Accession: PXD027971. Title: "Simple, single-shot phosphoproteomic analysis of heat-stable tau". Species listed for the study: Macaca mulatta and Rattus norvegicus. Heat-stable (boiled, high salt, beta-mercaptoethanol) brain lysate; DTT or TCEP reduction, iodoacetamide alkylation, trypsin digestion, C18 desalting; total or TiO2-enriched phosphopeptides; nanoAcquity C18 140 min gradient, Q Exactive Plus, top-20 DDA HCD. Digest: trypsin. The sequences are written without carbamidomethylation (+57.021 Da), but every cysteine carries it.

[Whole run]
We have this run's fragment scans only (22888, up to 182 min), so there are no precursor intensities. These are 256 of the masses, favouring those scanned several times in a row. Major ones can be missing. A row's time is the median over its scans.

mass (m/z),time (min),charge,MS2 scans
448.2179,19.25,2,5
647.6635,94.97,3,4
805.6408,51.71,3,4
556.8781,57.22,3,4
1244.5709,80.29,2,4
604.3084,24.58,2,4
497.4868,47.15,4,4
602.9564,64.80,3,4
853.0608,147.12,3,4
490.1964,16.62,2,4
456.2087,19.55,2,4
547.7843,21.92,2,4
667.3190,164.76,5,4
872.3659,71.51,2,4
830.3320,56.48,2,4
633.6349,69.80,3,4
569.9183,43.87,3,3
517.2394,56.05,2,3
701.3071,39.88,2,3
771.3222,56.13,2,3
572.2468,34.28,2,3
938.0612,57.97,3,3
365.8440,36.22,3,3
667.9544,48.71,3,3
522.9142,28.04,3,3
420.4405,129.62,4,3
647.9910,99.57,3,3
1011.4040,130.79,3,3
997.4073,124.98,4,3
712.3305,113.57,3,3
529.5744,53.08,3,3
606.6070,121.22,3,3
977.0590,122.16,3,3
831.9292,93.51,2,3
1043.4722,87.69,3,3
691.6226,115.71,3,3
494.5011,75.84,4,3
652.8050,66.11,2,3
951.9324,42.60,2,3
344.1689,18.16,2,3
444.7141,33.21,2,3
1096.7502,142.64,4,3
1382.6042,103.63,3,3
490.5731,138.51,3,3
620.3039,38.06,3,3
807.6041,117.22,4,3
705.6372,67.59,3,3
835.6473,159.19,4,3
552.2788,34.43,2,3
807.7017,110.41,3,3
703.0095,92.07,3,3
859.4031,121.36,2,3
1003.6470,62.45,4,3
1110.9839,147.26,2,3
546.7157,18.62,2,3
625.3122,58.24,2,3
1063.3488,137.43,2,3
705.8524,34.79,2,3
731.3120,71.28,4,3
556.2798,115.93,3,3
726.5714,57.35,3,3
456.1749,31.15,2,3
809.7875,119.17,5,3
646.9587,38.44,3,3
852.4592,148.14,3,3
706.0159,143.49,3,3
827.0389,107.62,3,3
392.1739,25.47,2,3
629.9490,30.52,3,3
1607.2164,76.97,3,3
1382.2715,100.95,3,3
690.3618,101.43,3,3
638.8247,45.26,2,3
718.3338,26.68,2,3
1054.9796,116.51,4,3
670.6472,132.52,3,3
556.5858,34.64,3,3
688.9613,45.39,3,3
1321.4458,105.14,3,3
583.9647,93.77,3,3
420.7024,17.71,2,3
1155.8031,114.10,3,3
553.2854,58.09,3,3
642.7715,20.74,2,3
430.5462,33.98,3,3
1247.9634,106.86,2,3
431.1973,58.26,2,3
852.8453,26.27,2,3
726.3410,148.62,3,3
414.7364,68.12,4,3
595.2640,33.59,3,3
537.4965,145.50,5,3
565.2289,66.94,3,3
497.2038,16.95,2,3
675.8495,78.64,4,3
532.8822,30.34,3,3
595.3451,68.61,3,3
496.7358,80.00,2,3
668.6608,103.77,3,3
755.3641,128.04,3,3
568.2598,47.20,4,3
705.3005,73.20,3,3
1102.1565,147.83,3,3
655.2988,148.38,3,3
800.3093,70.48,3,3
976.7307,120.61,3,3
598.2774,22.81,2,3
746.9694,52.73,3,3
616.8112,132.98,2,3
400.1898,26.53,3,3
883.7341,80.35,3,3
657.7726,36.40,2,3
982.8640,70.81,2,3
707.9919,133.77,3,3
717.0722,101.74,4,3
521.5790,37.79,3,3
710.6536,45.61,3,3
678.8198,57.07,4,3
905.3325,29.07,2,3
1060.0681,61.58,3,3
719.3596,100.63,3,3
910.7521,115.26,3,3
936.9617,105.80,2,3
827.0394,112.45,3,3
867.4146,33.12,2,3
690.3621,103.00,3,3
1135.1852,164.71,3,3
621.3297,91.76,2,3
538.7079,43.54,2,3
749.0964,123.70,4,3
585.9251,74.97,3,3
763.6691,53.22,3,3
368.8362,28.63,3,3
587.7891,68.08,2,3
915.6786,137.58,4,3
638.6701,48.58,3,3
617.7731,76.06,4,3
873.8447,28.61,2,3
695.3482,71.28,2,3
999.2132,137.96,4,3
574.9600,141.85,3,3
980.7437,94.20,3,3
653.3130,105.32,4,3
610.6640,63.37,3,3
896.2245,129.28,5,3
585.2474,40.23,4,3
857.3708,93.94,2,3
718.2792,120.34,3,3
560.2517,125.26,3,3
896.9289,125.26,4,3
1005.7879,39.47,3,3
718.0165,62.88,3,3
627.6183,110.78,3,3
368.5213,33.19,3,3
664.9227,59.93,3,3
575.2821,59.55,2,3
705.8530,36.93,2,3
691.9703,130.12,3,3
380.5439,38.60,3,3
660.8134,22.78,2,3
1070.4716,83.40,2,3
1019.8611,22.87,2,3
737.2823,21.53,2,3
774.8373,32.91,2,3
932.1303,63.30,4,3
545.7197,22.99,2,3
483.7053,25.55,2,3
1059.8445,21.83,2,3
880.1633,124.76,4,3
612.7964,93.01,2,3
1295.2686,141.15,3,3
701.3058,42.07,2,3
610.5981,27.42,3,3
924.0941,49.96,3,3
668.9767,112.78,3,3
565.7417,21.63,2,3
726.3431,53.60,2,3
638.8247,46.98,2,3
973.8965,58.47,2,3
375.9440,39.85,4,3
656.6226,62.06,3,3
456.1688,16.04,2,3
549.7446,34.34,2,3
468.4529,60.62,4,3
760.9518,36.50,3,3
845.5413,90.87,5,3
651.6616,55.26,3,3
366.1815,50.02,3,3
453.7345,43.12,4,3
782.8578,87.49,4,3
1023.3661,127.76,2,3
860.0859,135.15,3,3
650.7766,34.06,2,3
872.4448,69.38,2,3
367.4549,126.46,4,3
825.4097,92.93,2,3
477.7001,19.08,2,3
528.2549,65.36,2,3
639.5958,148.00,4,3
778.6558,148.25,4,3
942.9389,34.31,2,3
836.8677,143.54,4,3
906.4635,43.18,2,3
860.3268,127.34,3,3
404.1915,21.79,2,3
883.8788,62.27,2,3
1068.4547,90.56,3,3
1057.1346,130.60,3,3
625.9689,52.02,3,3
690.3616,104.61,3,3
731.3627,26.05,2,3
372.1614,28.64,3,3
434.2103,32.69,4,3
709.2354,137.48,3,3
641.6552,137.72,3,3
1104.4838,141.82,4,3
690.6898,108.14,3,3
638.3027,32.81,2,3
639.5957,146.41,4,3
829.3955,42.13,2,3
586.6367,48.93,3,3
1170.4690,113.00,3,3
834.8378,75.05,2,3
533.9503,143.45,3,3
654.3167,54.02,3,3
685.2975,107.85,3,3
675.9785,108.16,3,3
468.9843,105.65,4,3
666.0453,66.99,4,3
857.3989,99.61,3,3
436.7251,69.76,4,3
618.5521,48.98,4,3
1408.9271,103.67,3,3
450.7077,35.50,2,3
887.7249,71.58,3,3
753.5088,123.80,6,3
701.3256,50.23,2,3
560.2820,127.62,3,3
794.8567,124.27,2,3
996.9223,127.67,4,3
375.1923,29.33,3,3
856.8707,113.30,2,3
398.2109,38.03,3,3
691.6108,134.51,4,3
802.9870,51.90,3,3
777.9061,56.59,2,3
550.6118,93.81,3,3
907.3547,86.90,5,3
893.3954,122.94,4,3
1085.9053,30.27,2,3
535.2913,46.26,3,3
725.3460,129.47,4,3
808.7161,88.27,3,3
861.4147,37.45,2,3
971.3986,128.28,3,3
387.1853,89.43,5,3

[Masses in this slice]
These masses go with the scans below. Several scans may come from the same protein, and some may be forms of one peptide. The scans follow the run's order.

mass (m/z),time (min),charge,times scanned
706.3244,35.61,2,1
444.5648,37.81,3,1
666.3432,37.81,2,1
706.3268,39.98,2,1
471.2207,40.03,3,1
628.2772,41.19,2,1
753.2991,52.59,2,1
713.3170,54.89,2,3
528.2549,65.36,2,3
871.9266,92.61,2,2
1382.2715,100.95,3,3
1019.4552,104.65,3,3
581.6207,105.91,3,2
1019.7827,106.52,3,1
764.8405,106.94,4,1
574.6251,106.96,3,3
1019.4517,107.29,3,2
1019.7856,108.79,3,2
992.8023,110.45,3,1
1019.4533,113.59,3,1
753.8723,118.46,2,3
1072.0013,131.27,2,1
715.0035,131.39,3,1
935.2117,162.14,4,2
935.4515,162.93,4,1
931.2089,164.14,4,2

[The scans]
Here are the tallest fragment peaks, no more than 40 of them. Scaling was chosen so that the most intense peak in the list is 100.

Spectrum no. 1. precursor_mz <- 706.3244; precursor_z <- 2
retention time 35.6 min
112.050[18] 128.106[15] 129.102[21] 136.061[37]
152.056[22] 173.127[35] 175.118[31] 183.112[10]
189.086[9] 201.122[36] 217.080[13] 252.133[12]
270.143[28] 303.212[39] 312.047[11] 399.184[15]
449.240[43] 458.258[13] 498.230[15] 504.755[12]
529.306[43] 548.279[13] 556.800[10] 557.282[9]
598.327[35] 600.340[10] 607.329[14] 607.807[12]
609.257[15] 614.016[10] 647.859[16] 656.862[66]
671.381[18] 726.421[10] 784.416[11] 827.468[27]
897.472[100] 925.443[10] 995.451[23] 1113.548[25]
Peptide candidates:
  VTSEPEAVS(ph)EKR (confidence 99%)
From: Microtubule-associated protein 2 (Map2, P15146, Rattus norvegicus)
Ion assignments: a2 173.127, y1 175.118, b2-H2O 183.112, internal TS 189.086, b2 201.122, internal SE 217.080, b3-H2O 270.143, y2 303.212, b4-H2O 399.184, y8-H3PO4++ 449.240, y8++ 498.230, y10-H3PO4++ 557.282, y5-H3PO4 600.340, y11-H3PO4++ 607.807, y6-H3PO4 671.381, y8-H3PO4 897.472, y8 995.451, y10-H3PO4 1113.548

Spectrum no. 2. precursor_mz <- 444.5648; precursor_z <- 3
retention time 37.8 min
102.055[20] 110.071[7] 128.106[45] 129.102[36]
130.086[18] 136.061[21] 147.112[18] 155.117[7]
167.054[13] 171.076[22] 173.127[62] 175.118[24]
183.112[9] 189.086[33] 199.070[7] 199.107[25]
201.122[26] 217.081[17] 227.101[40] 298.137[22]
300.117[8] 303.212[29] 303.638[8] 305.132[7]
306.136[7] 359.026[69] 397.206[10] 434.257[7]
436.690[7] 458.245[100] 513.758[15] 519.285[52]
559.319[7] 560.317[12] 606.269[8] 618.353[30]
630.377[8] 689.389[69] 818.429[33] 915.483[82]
Relative to scan 1, this peptide measures about 79.96 Da lighter. Recurring here: that scan's b2, y1 and y2. Moved by the same mass, divided by the ion's charge: that scan's y8 to 915.483, y8++ to 458.245.
Peptide candidates:
  VTSEPEAVSEKR (confidence 99%)
From: Microtubule-associated protein 2 (Map2, P15146, Rattus norvegicus)
Ion assignments: imm E 102.055, internal TS-H2O 171.076, a2 173.127, y1 175.118, b2-H2O 183.112, internal TS 189.086, internal SE-H2O 199.070, internal EP-CO 199.107, b2 201.122, internal SE 217.081, internal EP 227.101, internal PEA 298.137, y2 303.212, internal PEAV 397.206, y8++ 458.245, y9-H2O++ 513.758, y4 519.285, y5 618.353, y6 689.389, y7 818.429, y8 915.483

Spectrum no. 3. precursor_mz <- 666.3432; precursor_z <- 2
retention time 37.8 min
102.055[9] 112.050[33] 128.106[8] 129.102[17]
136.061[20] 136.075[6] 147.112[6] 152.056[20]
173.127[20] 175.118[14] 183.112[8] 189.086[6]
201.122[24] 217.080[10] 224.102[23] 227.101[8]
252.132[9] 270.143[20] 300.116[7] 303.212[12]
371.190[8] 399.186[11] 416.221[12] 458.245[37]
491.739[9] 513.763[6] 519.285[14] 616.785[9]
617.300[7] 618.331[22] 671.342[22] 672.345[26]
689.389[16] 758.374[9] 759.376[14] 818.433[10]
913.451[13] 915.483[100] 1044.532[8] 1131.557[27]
Same neutral mass as scan 2, in a different charge state and at about the same time. Recurring here: scan 2's b2, y1, y2, y4, y6, y7, y8 and y8++.
Peptide candidates:
  VTSEPEAVSEKR (confidence 99%)
From: Microtubule-associated protein 2 (Map2, P15146, Rattus norvegicus)
Ion assignments: imm E 102.055, a2 173.127, y1 175.118, b2-H2O 183.112, internal TS 189.086, b2 201.122, internal SE 217.080, internal EP 227.101, b3-H2O 270.143, y2 303.212, b4-H2O 399.186, y8++ 458.245, y9-H2O++ 513.763, y4 519.285, y6 689.389, y7 818.433, y8 915.483, y9 1044.532, y10 1131.557

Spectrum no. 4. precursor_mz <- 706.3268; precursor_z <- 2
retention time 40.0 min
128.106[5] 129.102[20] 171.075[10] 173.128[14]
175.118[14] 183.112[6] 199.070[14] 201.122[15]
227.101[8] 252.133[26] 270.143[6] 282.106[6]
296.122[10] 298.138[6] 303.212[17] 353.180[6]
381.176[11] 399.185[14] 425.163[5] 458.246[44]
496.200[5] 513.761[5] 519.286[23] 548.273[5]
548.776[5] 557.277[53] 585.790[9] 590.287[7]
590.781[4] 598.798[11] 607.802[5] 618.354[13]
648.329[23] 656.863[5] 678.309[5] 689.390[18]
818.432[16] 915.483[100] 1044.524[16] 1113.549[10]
The same precursor as scan 1, but 4 min later. A modification may sit on another residue here, which would move the fragments between the two sites. The peaks in common include that scan's b2, y1 and y2.
Peptide candidates:
  VTS(ph)EPEAVSEKR (confidence 99%)
From: Microtubule-associated protein 2 (Map2, P15146, Rattus norvegicus)
Ion assignments: a2 173.128, y1 175.118, b2-H2O 183.112, b2 201.122, internal EP 227.101, b3-H3PO4 270.143, internal PEA 298.138, y2 303.212, b4-H3PO4 399.185, y8++ 458.246, y9-H2O++ 513.761, y4 519.286, y10-H3PO4++ 557.277, y11-H3PO4++ 607.802, y5 618.354, y6 689.390, y7 818.432, y8 915.483, y9 1044.524, y10-H3PO4 1113.549

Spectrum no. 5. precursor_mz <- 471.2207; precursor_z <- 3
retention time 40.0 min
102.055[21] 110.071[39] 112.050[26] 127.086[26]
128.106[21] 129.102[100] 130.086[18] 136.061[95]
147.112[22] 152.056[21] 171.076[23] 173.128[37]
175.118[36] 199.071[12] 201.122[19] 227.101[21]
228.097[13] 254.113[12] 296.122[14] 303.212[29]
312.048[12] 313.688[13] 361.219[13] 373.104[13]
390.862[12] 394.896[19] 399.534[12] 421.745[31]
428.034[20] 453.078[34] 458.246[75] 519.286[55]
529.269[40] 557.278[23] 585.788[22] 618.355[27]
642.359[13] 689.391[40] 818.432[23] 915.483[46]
The same neutral mass as scan 4, in a different charge state and at about the same time. Recurring here: scan 4's y1, y2, y4, y5, y6, y7, y8 and y8++.
Peptide candidates:
  VTS(ph)EPEAVSEKR (confidence 98%)
From: Microtubule-associated protein 2 (Map2, P15146, Rattus norvegicus)
Ion assignments: imm E 102.055, a2 173.128, y1 175.118, b2 201.122, y2 303.212, y8++ 458.246, y4 519.286, y10-H3PO4++ 557.278, y5 618.355, y6 689.391, y7 818.432, y8 915.483

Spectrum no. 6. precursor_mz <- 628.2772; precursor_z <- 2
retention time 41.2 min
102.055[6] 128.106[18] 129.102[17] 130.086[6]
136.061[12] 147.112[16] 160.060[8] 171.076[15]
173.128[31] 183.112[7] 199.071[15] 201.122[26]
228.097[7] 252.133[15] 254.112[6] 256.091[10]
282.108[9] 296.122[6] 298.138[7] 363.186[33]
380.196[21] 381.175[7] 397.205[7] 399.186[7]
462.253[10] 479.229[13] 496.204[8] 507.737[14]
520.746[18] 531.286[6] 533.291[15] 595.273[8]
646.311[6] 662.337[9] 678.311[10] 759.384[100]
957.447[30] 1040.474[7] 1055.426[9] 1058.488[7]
Against scan 4, the neutral mass is about 156.10 Da lighter. Shared peaks include scan 4's b2. Shifted by that mass: that scan's y2 to 147.112 (y1 here), y4 to 363.186 (y3 here), y5 to 462.253 (y4 here), y6 to 533.291 (y5 here), y7 to 662.337 (y6 here).
Peptide candidates:
  VTS(ph)EPEAVSEK (confidence 99%)
From: Microtubule-associated protein 2 (Map2, P15146, Rattus norvegicus)
Ion assignments: imm E 102.055, y1-H2O 129.102, y1-NH3 130.086, y1 147.112, a2 173.128, b2-H2O 183.112, b2 201.122, internal PEA 298.138, y3 363.186, y7++ 380.196, internal PEAV 397.205, b4-H3PO4 399.186, y4 462.253, y9-H3PO4++ 479.229, y5 533.291, y6 662.337, y7 759.384, y9-H3PO4 957.447, y9 1055.426, y10-H3PO4 1058.488

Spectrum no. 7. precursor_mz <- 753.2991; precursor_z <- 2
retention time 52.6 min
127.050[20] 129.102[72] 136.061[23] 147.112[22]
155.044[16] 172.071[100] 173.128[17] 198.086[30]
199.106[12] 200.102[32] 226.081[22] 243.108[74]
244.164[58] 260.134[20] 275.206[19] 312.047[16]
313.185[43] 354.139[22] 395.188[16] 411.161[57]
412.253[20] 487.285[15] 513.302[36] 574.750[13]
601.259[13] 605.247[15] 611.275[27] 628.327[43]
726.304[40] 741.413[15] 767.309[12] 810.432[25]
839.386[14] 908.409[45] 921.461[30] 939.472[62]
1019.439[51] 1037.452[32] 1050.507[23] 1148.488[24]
Peptide candidates:
  GNAQES(ph)LDTVS(ph)PK (confidence 99%)
From: Microtubule-associated protein 2 (Map2, P15146, Rattus norvegicus)
Ion assignments: y1-H2O 129.102, y1 147.112, b2-NH3 155.044, b2 172.071, internal AQ 200.102, b3-NH3 226.081, b3 243.108, y2 244.164, y3-H3PO4 313.185, b4-NH3 354.139, y3 411.161, y4-H3PO4 412.253, y5-H3PO4 513.302, y5 611.275, y6-H3PO4 628.327, y6 726.304, y7-H3PO4 741.413, y7 839.386, y8-H3PO4 908.409, y9-H3PO4 1037.452

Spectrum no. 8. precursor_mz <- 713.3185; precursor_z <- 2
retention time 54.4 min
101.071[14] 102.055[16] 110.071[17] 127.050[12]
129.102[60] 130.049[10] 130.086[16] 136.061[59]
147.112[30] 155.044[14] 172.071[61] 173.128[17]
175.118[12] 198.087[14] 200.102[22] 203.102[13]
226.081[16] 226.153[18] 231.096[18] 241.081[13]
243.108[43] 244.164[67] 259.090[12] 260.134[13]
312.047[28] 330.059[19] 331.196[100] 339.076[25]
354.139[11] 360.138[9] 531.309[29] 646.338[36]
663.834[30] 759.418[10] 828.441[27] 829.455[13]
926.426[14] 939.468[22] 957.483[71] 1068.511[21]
Against scan 7, this peptide measures about 79.96 Da lighter. Recurring here: that scan's b2, b3, y1 and y2. Shifted by that mass: that scan's y3 to 331.196, y5 to 531.309, y6 to 646.338, y7 to 759.418.
Peptide candidates:
  GNAQES(ph)LDTVSPK (confidence 99%)
From: Microtubule-associated protein 2 (Map2, P15146, Rattus norvegicus)
Ion assignments: imm Q 101.071, imm E 102.055, y1-H2O 129.102, y1-NH3 130.086, y1 147.112, b2-NH3 155.044, b2 172.071, internal AQ 200.102, b3-NH3 226.081, y2-H2O 226.153, b3 243.108, y2 244.164, y3 331.196, b4-NH3 354.139, y5 531.309, y6 646.338, y7 759.418, y8-H3PO4 828.441, y8 926.426, y9-H3PO4 957.483

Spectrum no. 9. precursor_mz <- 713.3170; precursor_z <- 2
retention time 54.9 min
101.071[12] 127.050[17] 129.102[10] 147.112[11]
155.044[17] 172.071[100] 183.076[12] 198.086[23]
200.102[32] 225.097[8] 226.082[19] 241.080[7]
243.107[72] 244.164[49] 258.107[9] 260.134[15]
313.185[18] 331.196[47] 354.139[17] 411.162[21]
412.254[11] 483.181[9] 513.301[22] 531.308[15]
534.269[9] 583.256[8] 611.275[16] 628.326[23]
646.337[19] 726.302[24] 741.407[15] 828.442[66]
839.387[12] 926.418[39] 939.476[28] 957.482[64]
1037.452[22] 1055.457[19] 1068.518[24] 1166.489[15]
The same precursor as scan 8. A modification may sit on another residue here, which would move the fragments between the two sites. The peaks in common include scan 8's b2, b3, y1, y2 and y8.
Peptide candidates:
  GNAQESLDTVS(ph)PK (confidence 98%)
From: Microtubule-associated protein 2 (Map2, P15146, Rattus norvegicus)
Ion assignments: imm Q 101.071, y1-H2O 129.102, y1 147.112, b2-NH3 155.044, b2 172.071, internal AQ 200.102, b3-H2O 225.097, b3-NH3 226.082, b3 243.107, y2 244.164, internal QE 258.107, y3-H3PO4 313.185, b4-NH3 354.139, y3 411.162, y4-H3PO4 412.254, b5-NH3 483.181, y5-H3PO4 513.301, y10-H2O++ 583.256, y5 611.275, y6-H3PO4 628.326, y6 726.302, y7-H3PO4 741.407, y8-H3PO4 828.442, y7 839.387, y8 926.418, y9-H3PO4 957.482, y9-H2O 1037.452, y9 1055.457, y10-NH3 1166.489

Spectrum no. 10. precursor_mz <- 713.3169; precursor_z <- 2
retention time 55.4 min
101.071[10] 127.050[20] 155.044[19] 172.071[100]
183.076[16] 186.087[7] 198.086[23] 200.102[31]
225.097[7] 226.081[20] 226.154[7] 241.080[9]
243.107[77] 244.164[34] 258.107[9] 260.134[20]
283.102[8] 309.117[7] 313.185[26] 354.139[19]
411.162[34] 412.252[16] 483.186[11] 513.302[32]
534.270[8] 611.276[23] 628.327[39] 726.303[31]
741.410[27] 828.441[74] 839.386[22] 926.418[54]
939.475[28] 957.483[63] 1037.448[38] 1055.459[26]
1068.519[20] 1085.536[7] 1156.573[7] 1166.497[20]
The same precursor as scan 9. The peaks in common include that scan's b3, y2, y3, y5, y6, y7, y8 and y9.
Peptide candidates:
  GNAQESLDTVS(ph)PK (confidence 99%)
From: Microtubule-associated protein 2 (Map2, P15146, Rattus norvegicus)
Ion assignments: imm Q 101.071, b2-NH3 155.044, b2 172.071, internal NA 186.087, internal AQ 200.102, b3-H2O 225.097, b3-NH3 226.081, y2-H2O 226.154, b3 243.107, y2 244.164, internal QE 258.107, y3-H3PO4 313.185, b4-NH3 354.139, y3 411.162, y4-H3PO4 412.252, b5-NH3 483.186, y5-H3PO4 513.302, y5 611.276, y6-H3PO4 628.327, y6 726.303, y7-H3PO4 741.410, y8-H3PO4 828.441, y7 839.386, y8 926.418, y9-H3PO4 957.483, y9-H2O 1037.448, y9 1055.459, y10-H3PO4 1085.536, y11-H3PO4 1156.573, y10-NH3 1166.497

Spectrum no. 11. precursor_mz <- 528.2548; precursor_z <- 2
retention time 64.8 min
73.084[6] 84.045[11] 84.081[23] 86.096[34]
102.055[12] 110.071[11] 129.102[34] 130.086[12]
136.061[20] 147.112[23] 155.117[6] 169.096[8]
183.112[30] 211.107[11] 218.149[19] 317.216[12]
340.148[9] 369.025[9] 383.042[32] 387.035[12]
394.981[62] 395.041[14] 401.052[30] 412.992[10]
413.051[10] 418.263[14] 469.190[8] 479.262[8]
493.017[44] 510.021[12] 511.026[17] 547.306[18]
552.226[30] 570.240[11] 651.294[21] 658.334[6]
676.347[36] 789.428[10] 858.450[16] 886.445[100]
Peptide candidates:
  VS(ph)IEETVAK (confidence 99%)
From: Microtubule-associated protein 2 (Map2, P15146, Rattus norvegicus)
Ion assignments: imm E-H2O 84.045, imm K-NH3 84.081, imm L/I 86.096, imm E 102.055, y1-H2O 129.102, y1-NH3 130.086, y1 147.112, b2-H3PO4 169.096, y2 218.149, y3 317.216, y4 418.263, precursor-H3PO4++ 479.262, y5 547.306, y6-H2O 658.334, y6 676.347, y7 789.428, y8-H3PO4 858.450

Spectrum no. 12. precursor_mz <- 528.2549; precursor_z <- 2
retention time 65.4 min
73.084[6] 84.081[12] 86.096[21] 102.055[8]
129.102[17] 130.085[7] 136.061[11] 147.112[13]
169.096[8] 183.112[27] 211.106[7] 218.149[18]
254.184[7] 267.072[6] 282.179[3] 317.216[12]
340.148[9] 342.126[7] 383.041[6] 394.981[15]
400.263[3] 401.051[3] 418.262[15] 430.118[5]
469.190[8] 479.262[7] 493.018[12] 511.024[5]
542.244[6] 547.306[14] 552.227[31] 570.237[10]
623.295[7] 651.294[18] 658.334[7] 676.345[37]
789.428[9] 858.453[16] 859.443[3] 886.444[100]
The same precursor as scan 11. The peaks in common include that scan's y1, y2, y3, y4, y5, y6 and y7.
Peptide candidates:
  VS(ph)IEETVAK (confidence 99%)
From: Microtubule-associated protein 2 (Map2, P15146, Rattus norvegicus)
Ion assignments: imm K-NH3 84.081, imm L/I 86.096, imm E 102.055, y1-H2O 129.102, y1-NH3 130.085, y1 147.112, b2-H3PO4 169.096, y2 218.149, b2 267.072, b3-H3PO4 282.179, y3 317.216, y4 418.262, precursor-H3PO4++ 479.262, y5 547.306, y6-H2O 658.334, y6 676.345, y7 789.428, y8-H3PO4 858.453

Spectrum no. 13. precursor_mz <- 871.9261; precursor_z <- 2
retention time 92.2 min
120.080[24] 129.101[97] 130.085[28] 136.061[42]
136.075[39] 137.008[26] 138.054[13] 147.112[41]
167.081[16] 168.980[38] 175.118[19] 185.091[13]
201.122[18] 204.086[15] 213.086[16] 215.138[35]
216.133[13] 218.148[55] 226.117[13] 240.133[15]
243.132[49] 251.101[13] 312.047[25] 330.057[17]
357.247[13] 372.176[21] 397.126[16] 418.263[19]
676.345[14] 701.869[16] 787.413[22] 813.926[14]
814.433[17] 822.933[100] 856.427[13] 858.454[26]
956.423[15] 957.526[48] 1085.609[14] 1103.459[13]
Relative to scan 12, the neutral mass is about 687.34 Da heavier. The peaks in common include that scan's y1, y2, y4 and y6.
Peptide candidates:
  LEETSKVS(ph)IEETVAK (confidence 99%)
From: Microtubule-associated protein 2 (Map2, P15146, Rattus norvegicus)
Ion assignments: y1-H2O 129.101, y1-NH3 130.085, y1 147.112, y2-NH3 201.122, a2 215.138, internal SK 216.133, y2 218.148, b2 243.132, b3 372.176, y4 418.263, y6 676.345, y13-H3PO4++ 701.869, b7 787.413, precursor-H3PO4++ 822.933, b8-H3PO4 856.427, y8-H3PO4 858.454, y8 956.423, y9-H3PO4 957.526, y10-H3PO4 1085.609

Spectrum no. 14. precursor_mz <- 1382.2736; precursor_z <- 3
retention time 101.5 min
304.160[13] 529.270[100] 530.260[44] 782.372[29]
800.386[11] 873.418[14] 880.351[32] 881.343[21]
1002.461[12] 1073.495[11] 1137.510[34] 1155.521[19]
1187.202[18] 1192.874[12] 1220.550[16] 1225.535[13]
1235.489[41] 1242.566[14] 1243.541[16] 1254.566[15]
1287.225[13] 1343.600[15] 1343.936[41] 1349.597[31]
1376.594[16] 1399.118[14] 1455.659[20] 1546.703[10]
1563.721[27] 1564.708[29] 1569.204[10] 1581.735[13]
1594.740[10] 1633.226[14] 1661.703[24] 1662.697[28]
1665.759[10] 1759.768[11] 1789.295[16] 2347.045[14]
Peptide candidates:
  ASQPSPPAHEAGYSTLAQSYTSDHPSELPEEPSS(ph)PQER (confidence 85%)
  ASQPSPPAHEAGYSTLAQSYTSDHPSELPEEPS(ph)SPQER (confidence 5%)
From: Microtubule-associated protein 2 (Map2, P15146, Rattus norvegicus)
Ion assignments for the first candidate: y2 304.160, y4 529.270, y7-H3PO4 782.372, b9 873.418, y7 880.351, b10 1002.461, b11 1073.495, y10-H3PO4 1137.510, y10 1235.489, b24++ 1242.566, precursor-H3PO4+++ 1349.597, precursor-NH3+++ 1376.594, b27++ 1399.118, b28++ 1455.659, y14-H3PO4 1563.721, b16 1594.740, b31++ 1633.226, y14 1661.703, y14 isotope 1662.697, b34-H3PO4++ 1759.768, b23 2347.045

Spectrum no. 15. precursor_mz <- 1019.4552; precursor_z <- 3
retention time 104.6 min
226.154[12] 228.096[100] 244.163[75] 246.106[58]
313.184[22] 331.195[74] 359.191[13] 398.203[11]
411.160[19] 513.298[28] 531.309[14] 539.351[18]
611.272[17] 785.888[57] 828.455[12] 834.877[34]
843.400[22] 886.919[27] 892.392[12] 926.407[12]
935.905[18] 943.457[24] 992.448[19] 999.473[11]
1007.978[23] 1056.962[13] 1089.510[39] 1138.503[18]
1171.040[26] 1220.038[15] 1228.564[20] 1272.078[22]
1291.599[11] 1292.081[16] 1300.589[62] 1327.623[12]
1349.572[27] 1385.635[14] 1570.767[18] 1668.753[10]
Compared with scan 7, the neutral mass is about 1550.76 Da heavier. Recurring here: scan 7's y2, y3 and y5.
Peptide candidates:
  STGLGSDYYELSDSRGNAQESLDTVS(ph)PK (confidence 85%)
  STGLGSDYYELSDSRGNAQES(ph)LDTVSPK (confidence 10%)
  STGLGSDYYELSDSRGNAQESLDT(ph)VSPK (confidence 5%)
From: Microtubule-associated protein 2 (Map2, P15146, Rattus norvegicus)
Ion assignments for the first candidate: y2-H2O 226.154, b3-H2O 228.096, y2 244.163, b3 246.106, y3-H3PO4 313.184, a4 331.195, b4 359.191, b5-H2O 398.203, y3 411.160, y5-H3PO4 513.298, y5 611.272, y15-H3PO4++ 785.888, y15++ 834.877, y16-H3PO4++ 843.400, y17-H3PO4++ 886.919, y16++ 892.392, y8 926.407, y17++ 935.905, y18-H3PO4++ 943.457, y18++ 992.448, y19-H3PO4++ 1007.978, y19++ 1056.962, y20-H3PO4++ 1089.510, y20++ 1138.503, y21-H3PO4++ 1171.040, y21++ 1220.038, y22-H3PO4++ 1228.564, y23-H3PO4++ 1272.078, y24-H3PO4++ 1300.589, y13-H3PO4 1327.623, y24++ 1349.572, y26-H3PO4++ 1385.635, y15-H3PO4 1570.767, y15 1668.753

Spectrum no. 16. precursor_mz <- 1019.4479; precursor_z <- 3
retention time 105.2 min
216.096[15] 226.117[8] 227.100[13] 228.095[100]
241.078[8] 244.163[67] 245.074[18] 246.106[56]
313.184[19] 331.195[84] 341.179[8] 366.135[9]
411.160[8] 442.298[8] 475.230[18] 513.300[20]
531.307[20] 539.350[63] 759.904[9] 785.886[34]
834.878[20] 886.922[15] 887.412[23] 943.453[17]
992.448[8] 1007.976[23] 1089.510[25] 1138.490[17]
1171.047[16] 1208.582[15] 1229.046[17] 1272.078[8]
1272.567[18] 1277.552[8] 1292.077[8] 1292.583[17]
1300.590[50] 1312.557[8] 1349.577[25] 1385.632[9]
Same precursor as scan 15. The peaks in common include scan 15's b3, y2, y3, y15++, y18++, y20++ and y24++.
Peptide candidates:
  STGLGSDYYELSDSRGNAQESLDTVS(ph)PK (confidence 55%)
  STGLGSDYYELSDSRGNAQES(ph)LDTVSPK (confidence 35%)
From: Microtubule-associated protein 2 (Map2, P15146, Rattus norvegicus)
Ion assignments for the first candidate: b3-H2O 228.095, y2 244.163, b3 246.106, y3-H3PO4 313.184, b4-H2O 341.179, y3 411.160, y5-H3PO4 513.300, y15-H3PO4++ 785.886, y15++ 834.878, y17-H3PO4++ 886.922, y18-H3PO4++ 943.453, y18++ 992.448, y19-H3PO4++ 1007.976, y20-H3PO4++ 1089.510, y20++ 1138.490, y21-H3PO4++ 1171.047, y23-H3PO4++ 1272.078, y22++ 1277.552, y24-H3PO4++ 1300.590, y23-NH3++ 1312.557, y24++ 1349.577, y26-H3PO4++ 1385.632

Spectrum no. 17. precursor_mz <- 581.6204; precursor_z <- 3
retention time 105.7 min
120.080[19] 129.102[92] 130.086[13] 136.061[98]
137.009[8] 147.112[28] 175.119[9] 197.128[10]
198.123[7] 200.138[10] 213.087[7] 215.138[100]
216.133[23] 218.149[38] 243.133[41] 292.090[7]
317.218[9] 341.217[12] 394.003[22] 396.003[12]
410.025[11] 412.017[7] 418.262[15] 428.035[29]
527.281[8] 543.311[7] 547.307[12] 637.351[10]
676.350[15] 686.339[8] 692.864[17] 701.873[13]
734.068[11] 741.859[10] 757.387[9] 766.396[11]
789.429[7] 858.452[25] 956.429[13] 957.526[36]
The same neutral mass as scan 13, at another charge, but 13 min later. Recurring here: that scan's b2, y1, y2, y4, y6 and y8.
Peptide candidates:
  LEETSKVS(ph)IEETVAK (confidence 99%)
From: Microtubule-associated protein 2 (Map2, P15146, Rattus norvegicus)
Ion assignments: y1-H2O 129.102, y1-NH3 130.086, y1 147.112, internal SK-H2O 198.123, y2-H2O 200.138, a2 215.138, internal SK 216.133, y2 218.149, b2 243.133, y3 317.218, y4 418.262, y10-H3PO4++ 543.311, y5 547.307, y12-H3PO4++ 637.351, y6 676.350, y12++ 686.339, y13-H3PO4++ 701.873, y13-H2O++ 741.859, y14-H3PO4++ 766.396, y7 789.429, y8-H3PO4 858.452, y8 956.429, y9-H3PO4 957.526

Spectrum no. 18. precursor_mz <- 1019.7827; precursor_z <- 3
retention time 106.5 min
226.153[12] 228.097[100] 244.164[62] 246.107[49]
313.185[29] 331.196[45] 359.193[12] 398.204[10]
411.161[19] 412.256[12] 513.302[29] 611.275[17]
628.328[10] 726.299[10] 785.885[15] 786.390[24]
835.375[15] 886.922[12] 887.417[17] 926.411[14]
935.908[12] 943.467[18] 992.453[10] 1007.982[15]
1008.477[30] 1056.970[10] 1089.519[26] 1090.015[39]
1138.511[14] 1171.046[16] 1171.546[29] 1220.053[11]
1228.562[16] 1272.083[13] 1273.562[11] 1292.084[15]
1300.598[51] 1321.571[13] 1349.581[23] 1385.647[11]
Peptide candidates:
  STGLGSDYYELSDSRGNAQESLDTVS(ph)PK picked at isotope +1 (confidence 98%)
From: Microtubule-associated protein 2 (Map2, P15146, Rattus norvegicus)
Ion assignments: y2-H2O 226.153, b3-H2O 228.097, y2 244.164, b3 246.107, y3-H3PO4 313.185, a4 331.196, b4 359.193, b5-H2O 398.204, y3 411.161, y4-H3PO4 412.256, y5-H3PO4 513.302, y5 611.275, y6-H3PO4 628.328, y6 726.299, y15-H3PO4++ 785.885, y15-H3PO4++ isotope 786.390, y17-H3PO4++ 886.922, y17-H3PO4++ isotope 887.417, y8 926.411, y17++ 935.908, y18-H3PO4++ 943.467, y18++ 992.453, y19-H3PO4++ 1007.982, y19-H3PO4++ isotope 1008.477, y19++ 1056.970, y20-H3PO4++ 1089.519, y20-H3PO4++ isotope 1090.015, y20++ 1138.511, y21-H3PO4++ 1171.046, y21-H3PO4++ isotope 1171.546, y21++ 1220.053, y22-H3PO4++ 1228.562, y23-H3PO4++ 1272.083, b12 1273.562, y24-H3PO4++ 1300.598, y24++ 1349.581, y26-H3PO4++ 1385.647

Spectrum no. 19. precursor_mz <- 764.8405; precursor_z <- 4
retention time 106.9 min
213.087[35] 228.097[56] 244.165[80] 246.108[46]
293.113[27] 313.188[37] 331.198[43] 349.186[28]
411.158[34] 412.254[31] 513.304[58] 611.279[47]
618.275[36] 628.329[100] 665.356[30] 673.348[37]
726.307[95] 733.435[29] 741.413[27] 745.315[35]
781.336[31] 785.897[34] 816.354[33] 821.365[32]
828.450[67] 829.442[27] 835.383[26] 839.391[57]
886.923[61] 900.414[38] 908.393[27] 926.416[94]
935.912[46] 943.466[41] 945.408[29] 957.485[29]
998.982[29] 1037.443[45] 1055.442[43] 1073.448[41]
The same neutral mass as scan 15, in a different charge state, but 2 min later. Recurring here: that scan's b3, y2, y3, y5, y8 and y17++.
Peptide candidates:
  STGLGSDYYELSDSRGNAQESLDTVS(ph)PK (confidence 98%)
From: Microtubule-associated protein 2 (Map2, P15146, Rattus norvegicus)
Ion assignments: b3-H2O 228.097, y2 244.165, b3 246.108, internal YE 293.113, y3-H3PO4 313.188, y3 411.158, y4-H3PO4 412.254, y5-H3PO4 513.304, y5 611.279, b7 618.275, y6-H3PO4 628.329, y6 726.307, y7-H3PO4 741.413, b8 781.336, y15-H3PO4++ 785.897, b15++ 816.354, y8-H3PO4 828.450, y7 839.391, y17-H3PO4++ 886.923, y8 926.416, y17++ 935.912, y18-H3PO4++ 943.466, y9-H3PO4 957.485, y9-H2O 1037.443, b10-H2O 1055.442, b10 1073.448

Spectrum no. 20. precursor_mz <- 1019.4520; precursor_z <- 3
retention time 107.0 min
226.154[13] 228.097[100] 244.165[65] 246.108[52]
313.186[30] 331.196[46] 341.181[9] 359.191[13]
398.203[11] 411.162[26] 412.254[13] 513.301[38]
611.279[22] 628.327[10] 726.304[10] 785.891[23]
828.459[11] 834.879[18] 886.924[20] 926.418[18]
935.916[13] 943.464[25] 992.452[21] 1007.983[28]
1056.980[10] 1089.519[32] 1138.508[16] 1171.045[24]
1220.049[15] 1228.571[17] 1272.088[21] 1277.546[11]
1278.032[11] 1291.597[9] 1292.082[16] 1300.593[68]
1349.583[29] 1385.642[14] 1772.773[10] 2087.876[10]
Same neutral mass as scan 19, at another charge and at about the same time. Shared peaks include scan 19's b3, y2, y3, y5, y6, y8 and y17++.
Peptide candidates:
  STGLGSDYYELSDSRGNAQESLDTVS(ph)PK (confidence 99%)
From: Microtubule-associated protein 2 (Map2, P15146, Rattus norvegicus)
Ion assignments: y2-H2O 226.154, b3-H2O 228.097, y2 244.165, b3 246.108, y3-H3PO4 313.186, a4 331.196, b4-H2O 341.181, b4 359.191, b5-H2O 398.203, y3 411.162, y4-H3PO4 412.254, y5-H3PO4 513.301, y5 611.279, y6-H3PO4 628.327, y6 726.304, y15-H3PO4++ 785.891, y15++ 834.879, y17-H3PO4++ 886.924, y8 926.418, y17++ 935.916, y18-H3PO4++ 943.464, y18++ 992.452, y19-H3PO4++ 1007.983, y19++ 1056.980, y20-H3PO4++ 1089.519, y20++ 1138.508, y21-H3PO4++ 1171.045, y21++ 1220.049, y22-H3PO4++ 1228.571, y23-H3PO4++ 1272.088, y22++ 1277.546, y24-H3PO4++ 1300.593, y24++ 1349.583, y26-H3PO4++ 1385.642

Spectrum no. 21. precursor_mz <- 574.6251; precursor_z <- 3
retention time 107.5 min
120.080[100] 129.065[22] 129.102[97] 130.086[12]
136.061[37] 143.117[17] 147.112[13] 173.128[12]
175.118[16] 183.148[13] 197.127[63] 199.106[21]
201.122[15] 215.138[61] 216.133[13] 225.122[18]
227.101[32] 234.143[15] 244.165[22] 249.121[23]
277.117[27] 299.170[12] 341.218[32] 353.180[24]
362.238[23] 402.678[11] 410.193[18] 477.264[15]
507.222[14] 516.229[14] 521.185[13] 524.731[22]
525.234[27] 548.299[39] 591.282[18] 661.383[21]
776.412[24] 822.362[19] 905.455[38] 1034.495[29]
Peptide candidates:
  EIQGLFEEDIADKSK (confidence 99%)
From: Microtubule-associated protein 2 (Map2, P15146, Rattus norvegicus)
Ion assignments: imm F 120.080, y1-H2O 129.102, y1-NH3 130.086, y1 147.112, a2 215.138, y2-H2O 216.133, b2-H2O 225.122, y2 234.143, internal FE-CO 249.121, internal FE 277.117, internal IQG 299.170, b3-H2O 353.180, y3 362.238, y4 477.264, internal FEED 521.185, y5 548.299, y10++ 591.282, y6 661.383, y7 776.412, y8 905.455, y9 1034.495

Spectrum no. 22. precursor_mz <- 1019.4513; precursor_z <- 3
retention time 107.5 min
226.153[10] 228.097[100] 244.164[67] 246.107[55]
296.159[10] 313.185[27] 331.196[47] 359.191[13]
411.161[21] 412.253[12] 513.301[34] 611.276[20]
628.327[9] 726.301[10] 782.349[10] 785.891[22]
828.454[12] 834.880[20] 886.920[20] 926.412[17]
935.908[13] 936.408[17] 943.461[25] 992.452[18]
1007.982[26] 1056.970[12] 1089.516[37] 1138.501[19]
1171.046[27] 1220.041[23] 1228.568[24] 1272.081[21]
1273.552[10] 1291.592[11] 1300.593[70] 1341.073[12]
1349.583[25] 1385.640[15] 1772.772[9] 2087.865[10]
The same neutral mass as scan 19, in a different charge state. The peaks in common include that scan's b3, y2, y3, y5, y6, y8 and y17++.
Peptide candidates:
  STGLGSDYYELSDSRGNAQESLDTVS(ph)PK (confidence 98%)
From: Microtubule-associated protein 2 (Map2, P15146, Rattus norvegicus)
Ion assignments: y2-H2O 226.153, b3-H2O 228.097, y2 244.164, b3 246.107, y3-H3PO4 313.185, a4 331.196, b4 359.191, y3 411.161, y4-H3PO4 412.253, y5-H3PO4 513.301, y5 611.276, y6-H3PO4 628.327, y6 726.301, y14-H2O++ 782.349, y15-H3PO4++ 785.891, y15++ 834.880, y17-H3PO4++ 886.920, y8 926.412, y17++ 935.908, y17++ isotope 936.408, y18-H3PO4++ 943.461, y18++ 992.452, y19-H3PO4++ 1007.982, y19++ 1056.970, y20-H3PO4++ 1089.516, y20++ 1138.501, y21-H3PO4++ 1171.046, y21++ 1220.041, y22-H3PO4++ 1228.568, y23-H3PO4++ 1272.081, b12 1273.552, y24-H3PO4++ 1300.593, y24++ 1349.583, y26-H3PO4++ 1385.640

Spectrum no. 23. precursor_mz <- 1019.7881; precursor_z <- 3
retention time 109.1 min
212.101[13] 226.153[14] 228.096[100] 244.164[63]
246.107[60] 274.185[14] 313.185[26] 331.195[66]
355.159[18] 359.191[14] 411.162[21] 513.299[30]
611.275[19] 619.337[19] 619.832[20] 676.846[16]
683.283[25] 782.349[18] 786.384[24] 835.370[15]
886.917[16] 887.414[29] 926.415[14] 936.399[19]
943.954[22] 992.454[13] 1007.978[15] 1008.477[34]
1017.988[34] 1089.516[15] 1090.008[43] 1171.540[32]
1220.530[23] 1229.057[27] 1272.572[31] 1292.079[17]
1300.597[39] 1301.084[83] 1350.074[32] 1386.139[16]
Against scan 15, this peptide measures about 1.00 Da heavier. Recurring here: scan 15's b3, b4, y2, y5 and y8. Shifted by that mass, divided by the ion's charge: scan 15's y15++ to 835.370, y17++ to 936.399, y21++ to 1220.530, y24++ to 1350.074.
Peptide candidates:
  STGLGSDYYELSDSRGN(deam)AQESLDT(ph)VSPK (confidence 75%)
  STGLGSDYYELSDSRGNAQ(deam)ESLDT(ph)VSPK (confidence 15%)
From: Microtubule-associated protein 2 (Map2, P15146, Rattus norvegicus)
Ion assignments for the first candidate: y2-H2O 226.153, b3-H2O 228.096, y2 244.164, b3 246.107, y3-H2O 313.185, y3 331.195, b4 359.191, y5-H3PO4 513.299, y5 611.275, y15-H3PO4++ 786.384, y15++ 835.370, y17-H3PO4++ 887.414, y8 926.415, y17++ 936.399, y18-H3PO4++ 943.954, y19-H3PO4++ 1008.477, y20-H3PO4++ 1090.008, y21-H3PO4++ 1171.540, y21++ 1220.530, y22-H3PO4++ 1229.057, y23-H3PO4++ 1272.572, y24-H3PO4++ 1301.084, y24++ 1350.074, y26-H3PO4++ 1386.139

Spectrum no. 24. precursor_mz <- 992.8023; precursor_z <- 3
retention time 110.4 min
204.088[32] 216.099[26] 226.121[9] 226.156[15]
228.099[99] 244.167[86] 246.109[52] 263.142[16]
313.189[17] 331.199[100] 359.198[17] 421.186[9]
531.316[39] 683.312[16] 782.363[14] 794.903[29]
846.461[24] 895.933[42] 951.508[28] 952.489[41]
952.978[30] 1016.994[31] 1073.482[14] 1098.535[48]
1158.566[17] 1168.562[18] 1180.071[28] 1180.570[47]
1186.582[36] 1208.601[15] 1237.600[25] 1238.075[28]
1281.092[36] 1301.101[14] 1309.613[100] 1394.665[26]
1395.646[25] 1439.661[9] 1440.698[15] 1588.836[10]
Relative to scan 22, this peptide measures about 79.95 Da lighter. The peaks in common include that scan's b3, b4 and y2. Moved by the same mass, divided by the ion's charge: scan 22's y8 to 846.461, y15++ to 794.903, y17++ to 895.933, y19++ to 1016.994, y20++ to 1098.535.
Peptide candidates:
  STGLGSDYYELSDSRGNAQESLDTVSPK (confidence 90%)
From: Microtubule-associated protein 2 (Map2, P15146, Rattus norvegicus)
Ion assignments: y2-H2O 226.156, b3-H2O 228.099, y2 244.167, b3 246.109, y3-H2O 313.189, y3 331.199, b4 359.198, y5 531.316, y15++ 794.903, y8 846.461, y17++ 895.933, y19++ 1016.994, y20++ 1098.535, y21++ 1180.071, y21++ isotope 1180.570, y23++ 1281.092, y24-NH3++ 1301.101, y24++ 1309.613, y26++ 1394.665

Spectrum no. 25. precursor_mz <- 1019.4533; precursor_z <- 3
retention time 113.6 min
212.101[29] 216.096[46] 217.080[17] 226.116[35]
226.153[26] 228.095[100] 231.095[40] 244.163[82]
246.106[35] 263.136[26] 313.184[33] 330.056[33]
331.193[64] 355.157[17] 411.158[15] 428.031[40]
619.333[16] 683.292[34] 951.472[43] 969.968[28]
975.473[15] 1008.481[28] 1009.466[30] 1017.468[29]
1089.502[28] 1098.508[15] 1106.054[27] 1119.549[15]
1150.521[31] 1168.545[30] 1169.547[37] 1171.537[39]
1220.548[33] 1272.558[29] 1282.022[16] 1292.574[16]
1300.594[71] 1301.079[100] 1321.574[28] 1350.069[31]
Peptide candidates:
  STGLGSDYYELSDSRGNAQES(ph)LDTVSPK (confidence 25%)
  STGLGSDYYELSDSRGNAQESLDTVS(ph)PK (confidence 20%)
From: Microtubule-associated protein 2 (Map2, P15146, Rattus norvegicus), if the peptide is right
Ion assignments for the first candidate: y2-H2O 226.153, b3-H2O 228.095, y2 244.163, b3 246.106, y3-H2O 313.184, y3 331.193, y20-H3PO4++ 1089.502, y24-H3PO4++ 1300.594

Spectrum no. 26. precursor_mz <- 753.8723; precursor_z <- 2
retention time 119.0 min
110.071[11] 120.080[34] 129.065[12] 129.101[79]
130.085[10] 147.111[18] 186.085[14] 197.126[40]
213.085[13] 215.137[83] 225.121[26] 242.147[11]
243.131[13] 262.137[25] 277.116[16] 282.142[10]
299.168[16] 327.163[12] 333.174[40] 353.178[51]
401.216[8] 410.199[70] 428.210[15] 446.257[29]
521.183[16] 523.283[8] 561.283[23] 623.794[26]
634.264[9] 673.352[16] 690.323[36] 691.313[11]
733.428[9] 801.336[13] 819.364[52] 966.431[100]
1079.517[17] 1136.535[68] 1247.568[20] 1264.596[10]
Against scan 21, this peptide measures about 215.12 Da lighter. Shared peaks include that scan's y1. Shifted by that mass: scan 21's y4 to 262.137 (y2 here), y5 to 333.174 (y3 here), y6 to 446.257 (y4 here), y7 to 561.283 (y5 here), y8 to 690.323 (y6 here).
Peptide candidates:
  EIQGLFEEDIADK (confidence 99%)
From: Microtubule-associated protein 2 (Map2, P15146, Rattus norvegicus)
Ion assignments: imm F 120.080, y1-H2O 129.101, y1-NH3 130.085, y1 147.111, internal QG 186.085, a2 215.137, b2-H2O 225.121, internal IQ 242.147, b2 243.131, y2 262.137, internal FE 277.116, internal IQG 299.168, y3 333.174, b3-H2O 353.178, b4-H2O 410.199, b4 428.210, y4 446.257, internal FEED 521.183, b5-H2O 523.283, y5 561.283, y11-H2O++ 623.794, y6 690.323, y7 819.364, y8 966.431, y9 1079.517, y10 1136.535, y11-NH3 1247.568, y11 1264.596

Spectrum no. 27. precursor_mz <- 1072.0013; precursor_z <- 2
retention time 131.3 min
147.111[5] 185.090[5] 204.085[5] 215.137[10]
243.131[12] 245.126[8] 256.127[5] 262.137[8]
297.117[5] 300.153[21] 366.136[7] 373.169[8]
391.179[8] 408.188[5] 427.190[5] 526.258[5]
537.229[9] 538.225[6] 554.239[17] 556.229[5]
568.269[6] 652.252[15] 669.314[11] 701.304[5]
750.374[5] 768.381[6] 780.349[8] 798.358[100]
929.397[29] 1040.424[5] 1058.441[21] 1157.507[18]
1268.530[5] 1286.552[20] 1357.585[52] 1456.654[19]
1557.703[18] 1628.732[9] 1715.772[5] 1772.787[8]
Peptide candidates:
  LEGAGSATVAEVEMPFYEDK (confidence 99%)
From: Microtubule-associated protein 2 (Map2, P15146, Rattus norvegicus)
Ion assignments: y1 147.111, a2 215.137, b2 243.131, internal PF 245.126, y2 262.137, b3 300.153, y3-H2O 373.169, y3 391.179, internal PFY 408.188, internal PFYE 537.229, y4 554.239, b7-H2O 568.269, internal PFYED 652.252, b8-H2O 669.314, y5 701.304, b9-H2O 768.381, y6-H2O 780.349, y6 798.358, y7 929.397, y8-H2O 1040.424, y8 1058.441, y9 1157.507, y10-H2O 1268.530, y10 1286.552, y11 1357.585, y12 1456.654, y13 1557.703, y14 1628.732, y15 1715.772, y16 1772.787

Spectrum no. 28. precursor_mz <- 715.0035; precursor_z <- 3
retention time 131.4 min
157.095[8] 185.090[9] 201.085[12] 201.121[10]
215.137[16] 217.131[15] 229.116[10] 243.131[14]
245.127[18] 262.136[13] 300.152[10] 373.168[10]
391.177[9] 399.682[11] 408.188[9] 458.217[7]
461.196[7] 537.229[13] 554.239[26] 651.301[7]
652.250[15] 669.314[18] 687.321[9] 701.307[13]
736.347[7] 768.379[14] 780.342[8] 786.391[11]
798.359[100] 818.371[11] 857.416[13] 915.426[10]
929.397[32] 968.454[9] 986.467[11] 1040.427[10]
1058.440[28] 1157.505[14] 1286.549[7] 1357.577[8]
Same neutral mass as scan 27, at another charge and at about the same time. Recurring here: scan 27's y4, y5, y6, y7, y8, y9, y10 and y11.
Peptide candidates:
  LEGAGSATVAEVEMPFYEDK (confidence 99%)
From: Microtubule-associated protein 2 (Map2, P15146, Rattus norvegicus)
Ion assignments: internal AE 201.085, internal TV 201.121, a2 215.137, internal PF-CO 217.131, internal EV 229.116, b2 243.131, internal PF 245.127, y2 262.136, b3 300.152, y3-H2O 373.168, y3 391.177, y6++ 399.682, internal PFY 408.188, internal PFYE 537.229, y4 554.239, internal PFYED 652.250, b8-H2O 669.314, b8 687.321, y5 701.307, b9-H2O 768.379, y6-H2O 780.342, b9 786.391, y6 798.359, y7 929.397, b11-H2O 968.454, b11 986.467, y8-H2O 1040.427, y8 1058.440, y9 1157.505, y10 1286.549, y11 1357.577

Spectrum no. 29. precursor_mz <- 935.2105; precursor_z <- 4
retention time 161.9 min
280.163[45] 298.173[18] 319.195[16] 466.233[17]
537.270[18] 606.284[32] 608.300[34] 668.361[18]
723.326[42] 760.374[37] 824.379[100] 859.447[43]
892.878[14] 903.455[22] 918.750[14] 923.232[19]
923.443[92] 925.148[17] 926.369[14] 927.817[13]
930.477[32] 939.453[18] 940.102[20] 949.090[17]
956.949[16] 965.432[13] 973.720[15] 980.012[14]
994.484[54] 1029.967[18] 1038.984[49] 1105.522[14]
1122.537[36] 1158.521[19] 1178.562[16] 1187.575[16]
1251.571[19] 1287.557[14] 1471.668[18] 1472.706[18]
Peptide candidates:
  EDQKGEEQTIEALKQDSFPISLEQAVTDAAM(ox)ATK (confidence 90%)
From: Microtubule-associated protein 2 (Map2, P15146, Rattus norvegicus) (or a close relative)
Ion assignments: internal PIS-H2O 280.163, internal PIS 298.173, y3 319.195, y4 466.233, y5 537.270, y6 608.300, internal PISLEQ 668.361, y7 723.326, y8-CH4SO 760.374, y8 824.379, y9-CH4SO 859.447, y9 923.443, b8-H2O 926.369, y10-CH4SO 930.477, y18-H2O++ 939.453, b17-NH3++ 956.949, b17++ 965.432, y10 994.484, b18-H2O++ 1029.967, b18++ 1038.984, y11-NH3 1105.522, y11 1122.537, b10 1158.521, b21-H2O++ 1178.562, b21++ 1187.575, y12 1251.571, b11 1287.557, b13 1471.668

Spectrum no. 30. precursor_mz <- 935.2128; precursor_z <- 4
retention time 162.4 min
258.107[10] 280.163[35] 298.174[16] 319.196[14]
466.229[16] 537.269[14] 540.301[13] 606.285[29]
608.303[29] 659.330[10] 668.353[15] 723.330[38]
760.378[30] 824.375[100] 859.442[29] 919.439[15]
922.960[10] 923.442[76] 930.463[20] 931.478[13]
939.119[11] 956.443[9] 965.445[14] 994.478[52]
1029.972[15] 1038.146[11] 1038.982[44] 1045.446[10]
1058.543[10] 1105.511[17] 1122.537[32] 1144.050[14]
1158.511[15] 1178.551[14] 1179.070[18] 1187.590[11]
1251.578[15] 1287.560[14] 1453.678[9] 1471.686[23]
Same precursor as scan 29. Recurring here: scan 29's y5, y6, y7, y8, y9, y10, y11 and y12.
Peptide candidates:
  EDQKGEEQTIEALKQDSFPISLEQAVTDAAM(ox)ATK (confidence 90%)
From: Microtubule-associated protein 2 (Map2, P15146, Rattus norvegicus) (or a close relative)
Ion assignments: internal EQ 258.107, internal PIS-H2O 280.163, internal PIS 298.174, y3 319.196, y4 466.229, y5 537.269, internal PISLE 540.301, y6 608.303, y7-CH4SO 659.330, internal PISLEQ 668.353, y7 723.330, y8-CH4SO 760.378, y8 824.375, y9-CH4SO 859.442, y9 923.442, b25+++ 939.119, b17-H2O++ 956.443, b17++ 965.445, y10 994.478, b18-H2O++ 1029.972, b18++ 1038.982, y11-CH4SO 1058.543, y11-NH3 1105.511, y11 1122.537, b20++ 1144.050, b10 1158.511, b21-H2O++ 1178.551, y12 1251.578, b11 1287.560, b13-H2O 1453.678, b13 1471.686

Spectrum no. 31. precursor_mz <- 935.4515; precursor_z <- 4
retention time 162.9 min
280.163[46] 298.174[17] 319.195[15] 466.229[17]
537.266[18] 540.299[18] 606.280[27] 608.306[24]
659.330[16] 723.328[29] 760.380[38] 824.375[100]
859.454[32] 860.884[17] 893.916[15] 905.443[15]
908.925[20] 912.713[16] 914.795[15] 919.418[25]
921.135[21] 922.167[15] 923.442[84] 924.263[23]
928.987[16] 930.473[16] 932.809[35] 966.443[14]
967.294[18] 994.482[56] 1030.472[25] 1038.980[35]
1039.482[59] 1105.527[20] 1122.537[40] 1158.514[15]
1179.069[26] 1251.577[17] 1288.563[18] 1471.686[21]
Peptide candidates:
  EDQKGEEQTIEALKQDSFPISLEQAVTDAAM(ox)ATK picked at isotope +1 (confidence 75%)
  EDQKGEEQTIEALKQ(deam)DSFPISLEQAVTDAAM(ox)ATK (confidence 5%)
From: Microtubule-associated protein 2 (Map2, P15146, Rattus norvegicus) (or a close relative), if the peptide is right
Ion assignments for the first candidate: internal PIS-H2O 280.163, internal PIS 298.174, y3 319.195, y4 466.229, y5 537.266, internal PISLE 540.299, y6 608.306, y7-CH4SO 659.330, y7 723.328, y8-CH4SO 760.380, y8 824.375, y9 923.442, y10 994.482, b18-NH3++ 1030.472, b18++ 1038.980, b18++ isotope 1039.482, y11 1122.537, b10 1158.514, y12 1251.577, b13 1471.686

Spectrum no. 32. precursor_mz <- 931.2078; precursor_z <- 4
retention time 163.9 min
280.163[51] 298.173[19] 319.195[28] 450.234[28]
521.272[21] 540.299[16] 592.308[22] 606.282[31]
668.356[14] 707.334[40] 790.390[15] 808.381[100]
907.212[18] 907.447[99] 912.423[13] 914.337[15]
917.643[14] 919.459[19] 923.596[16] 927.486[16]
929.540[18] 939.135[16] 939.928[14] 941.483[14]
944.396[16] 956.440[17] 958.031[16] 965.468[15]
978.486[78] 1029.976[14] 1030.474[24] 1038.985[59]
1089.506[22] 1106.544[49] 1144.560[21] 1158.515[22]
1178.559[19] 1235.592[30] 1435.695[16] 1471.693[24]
Compared with scan 29, the neutral mass is about 16.01 Da lighter. Shared peaks include that scan's b10, b13, b18++ and y3. Shifted by that mass: scan 29's y5 to 521.272, y8 to 808.381, y9 to 907.447, y10 to 978.486, y11 to 1106.544.
Peptide candidates:
  EDQKGEEQTIEALKQDSFPISLEQAVTDAAMATK (confidence 90%)
From: Microtubule-associated protein 2 (Map2, P15146, Rattus norvegicus) (or a close relative)
Ion assignments: internal PIS-H2O 280.163, internal PIS 298.173, y3 319.195, y4 450.234, y5 521.272, internal PISLE 540.299, y6 592.308, internal PISLEQ 668.356, y7 707.334, y8 808.381, y9 907.447, b8 944.396, b17-H2O++ 956.440, y10 978.486, b18-H2O++ 1029.976, b18-NH3++ 1030.474, b18++ 1038.985, y11-NH3 1089.506, y11 1106.544, b10 1158.515, b21-H2O++ 1178.559, y12 1235.592, y14 1435.695, b13 1471.693

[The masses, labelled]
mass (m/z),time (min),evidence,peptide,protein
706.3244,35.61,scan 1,VTSEPEAVS(ph)EKR,Map2
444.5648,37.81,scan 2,VTSEPEAVSEKR,Map2
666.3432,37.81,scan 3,VTSEPEAVSEKR,Map2
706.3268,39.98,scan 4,VTS(ph)EPEAVSEKR,Map2
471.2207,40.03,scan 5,VTS(ph)EPEAVSEKR,Map2
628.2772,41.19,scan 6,VTS(ph)EPEAVSEK,Map2
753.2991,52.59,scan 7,GNAQES(ph)LDTVS(ph)PK,Map2
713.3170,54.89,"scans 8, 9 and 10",GNAQESLDTVS(ph)PK,Map2
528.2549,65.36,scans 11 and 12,VS(ph)IEETVAK,Map2
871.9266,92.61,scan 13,LEETSKVS(ph)IEETVAK,Map2
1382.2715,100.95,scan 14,ASQPSPPAHEAGYSTLAQSYTSDHPSELPEEPSS(ph)PQER (site uncertain),Map2
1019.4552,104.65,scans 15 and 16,STGLGSDYYELSDSRGNAQESLDTVS(ph)PK (site uncertain),Map2
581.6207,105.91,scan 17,LEETSKVS(ph)IEETVAK,Map2
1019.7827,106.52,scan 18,STGLGSDYYELSDSRGNAQESLDTVS(ph)PK picked at isotope +1,Map2
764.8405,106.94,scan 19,STGLGSDYYELSDSRGNAQESLDTVS(ph)PK,Map2
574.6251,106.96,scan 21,EIQGLFEEDIADKSK,Map2
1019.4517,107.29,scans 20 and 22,STGLGSDYYELSDSRGNAQESLDTVS(ph)PK,Map2
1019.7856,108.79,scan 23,STGLGSDYYELSDSRGN(deam)AQESLDT(ph)VSPK (uncertain),Map2
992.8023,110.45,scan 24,STGLGSDYYELSDSRGNAQESLDTVSPK,Map2
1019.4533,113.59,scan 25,STGLGSDYYELSDSRGNAQES(ph)LDTVSPK (only a guess),"Map2, if the peptide is right"
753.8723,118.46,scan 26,EIQGLFEEDIADK,Map2
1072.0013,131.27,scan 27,LEGAGSATVAEVEMPFYEDK,Map2
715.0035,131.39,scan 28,LEGAGSATVAEVEMPFYEDK,Map2
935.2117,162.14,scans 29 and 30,EDQKGEEQTIEALKQDSFPISLEQAVTDAAM(ox)ATK,Map2 (or a close relative)
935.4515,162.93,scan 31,EDQKGEEQTIEALKQDSFPISLEQAVTDAAM(ox)ATK picked at isotope +1 (uncertain),"Map2 (or a close relative), if the peptide is right"
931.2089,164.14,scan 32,EDQKGEEQTIEALKQDSFPISLEQAVTDAAMATK,Map2 (or a close relative)

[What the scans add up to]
- Scans 1, 2, 3, 4, 5, 6, 7, 8, 9, 10, 11, 12, 13, 14, 15, 16, 17, 18, 19, 20, 21, 22, 23, 24, 26, 27, 28, 29, 30 and 32: 11 peptides of Microtubule-associated protein 2 (Map2, P15146, Rattus norvegicus). These scans cover residues 442-456, 482-515, 520-566, 585-612 and 624-661 of its 1861 residues. 1 of the peptides could also come from a close relative. Scans 25 and 31 may belong here too.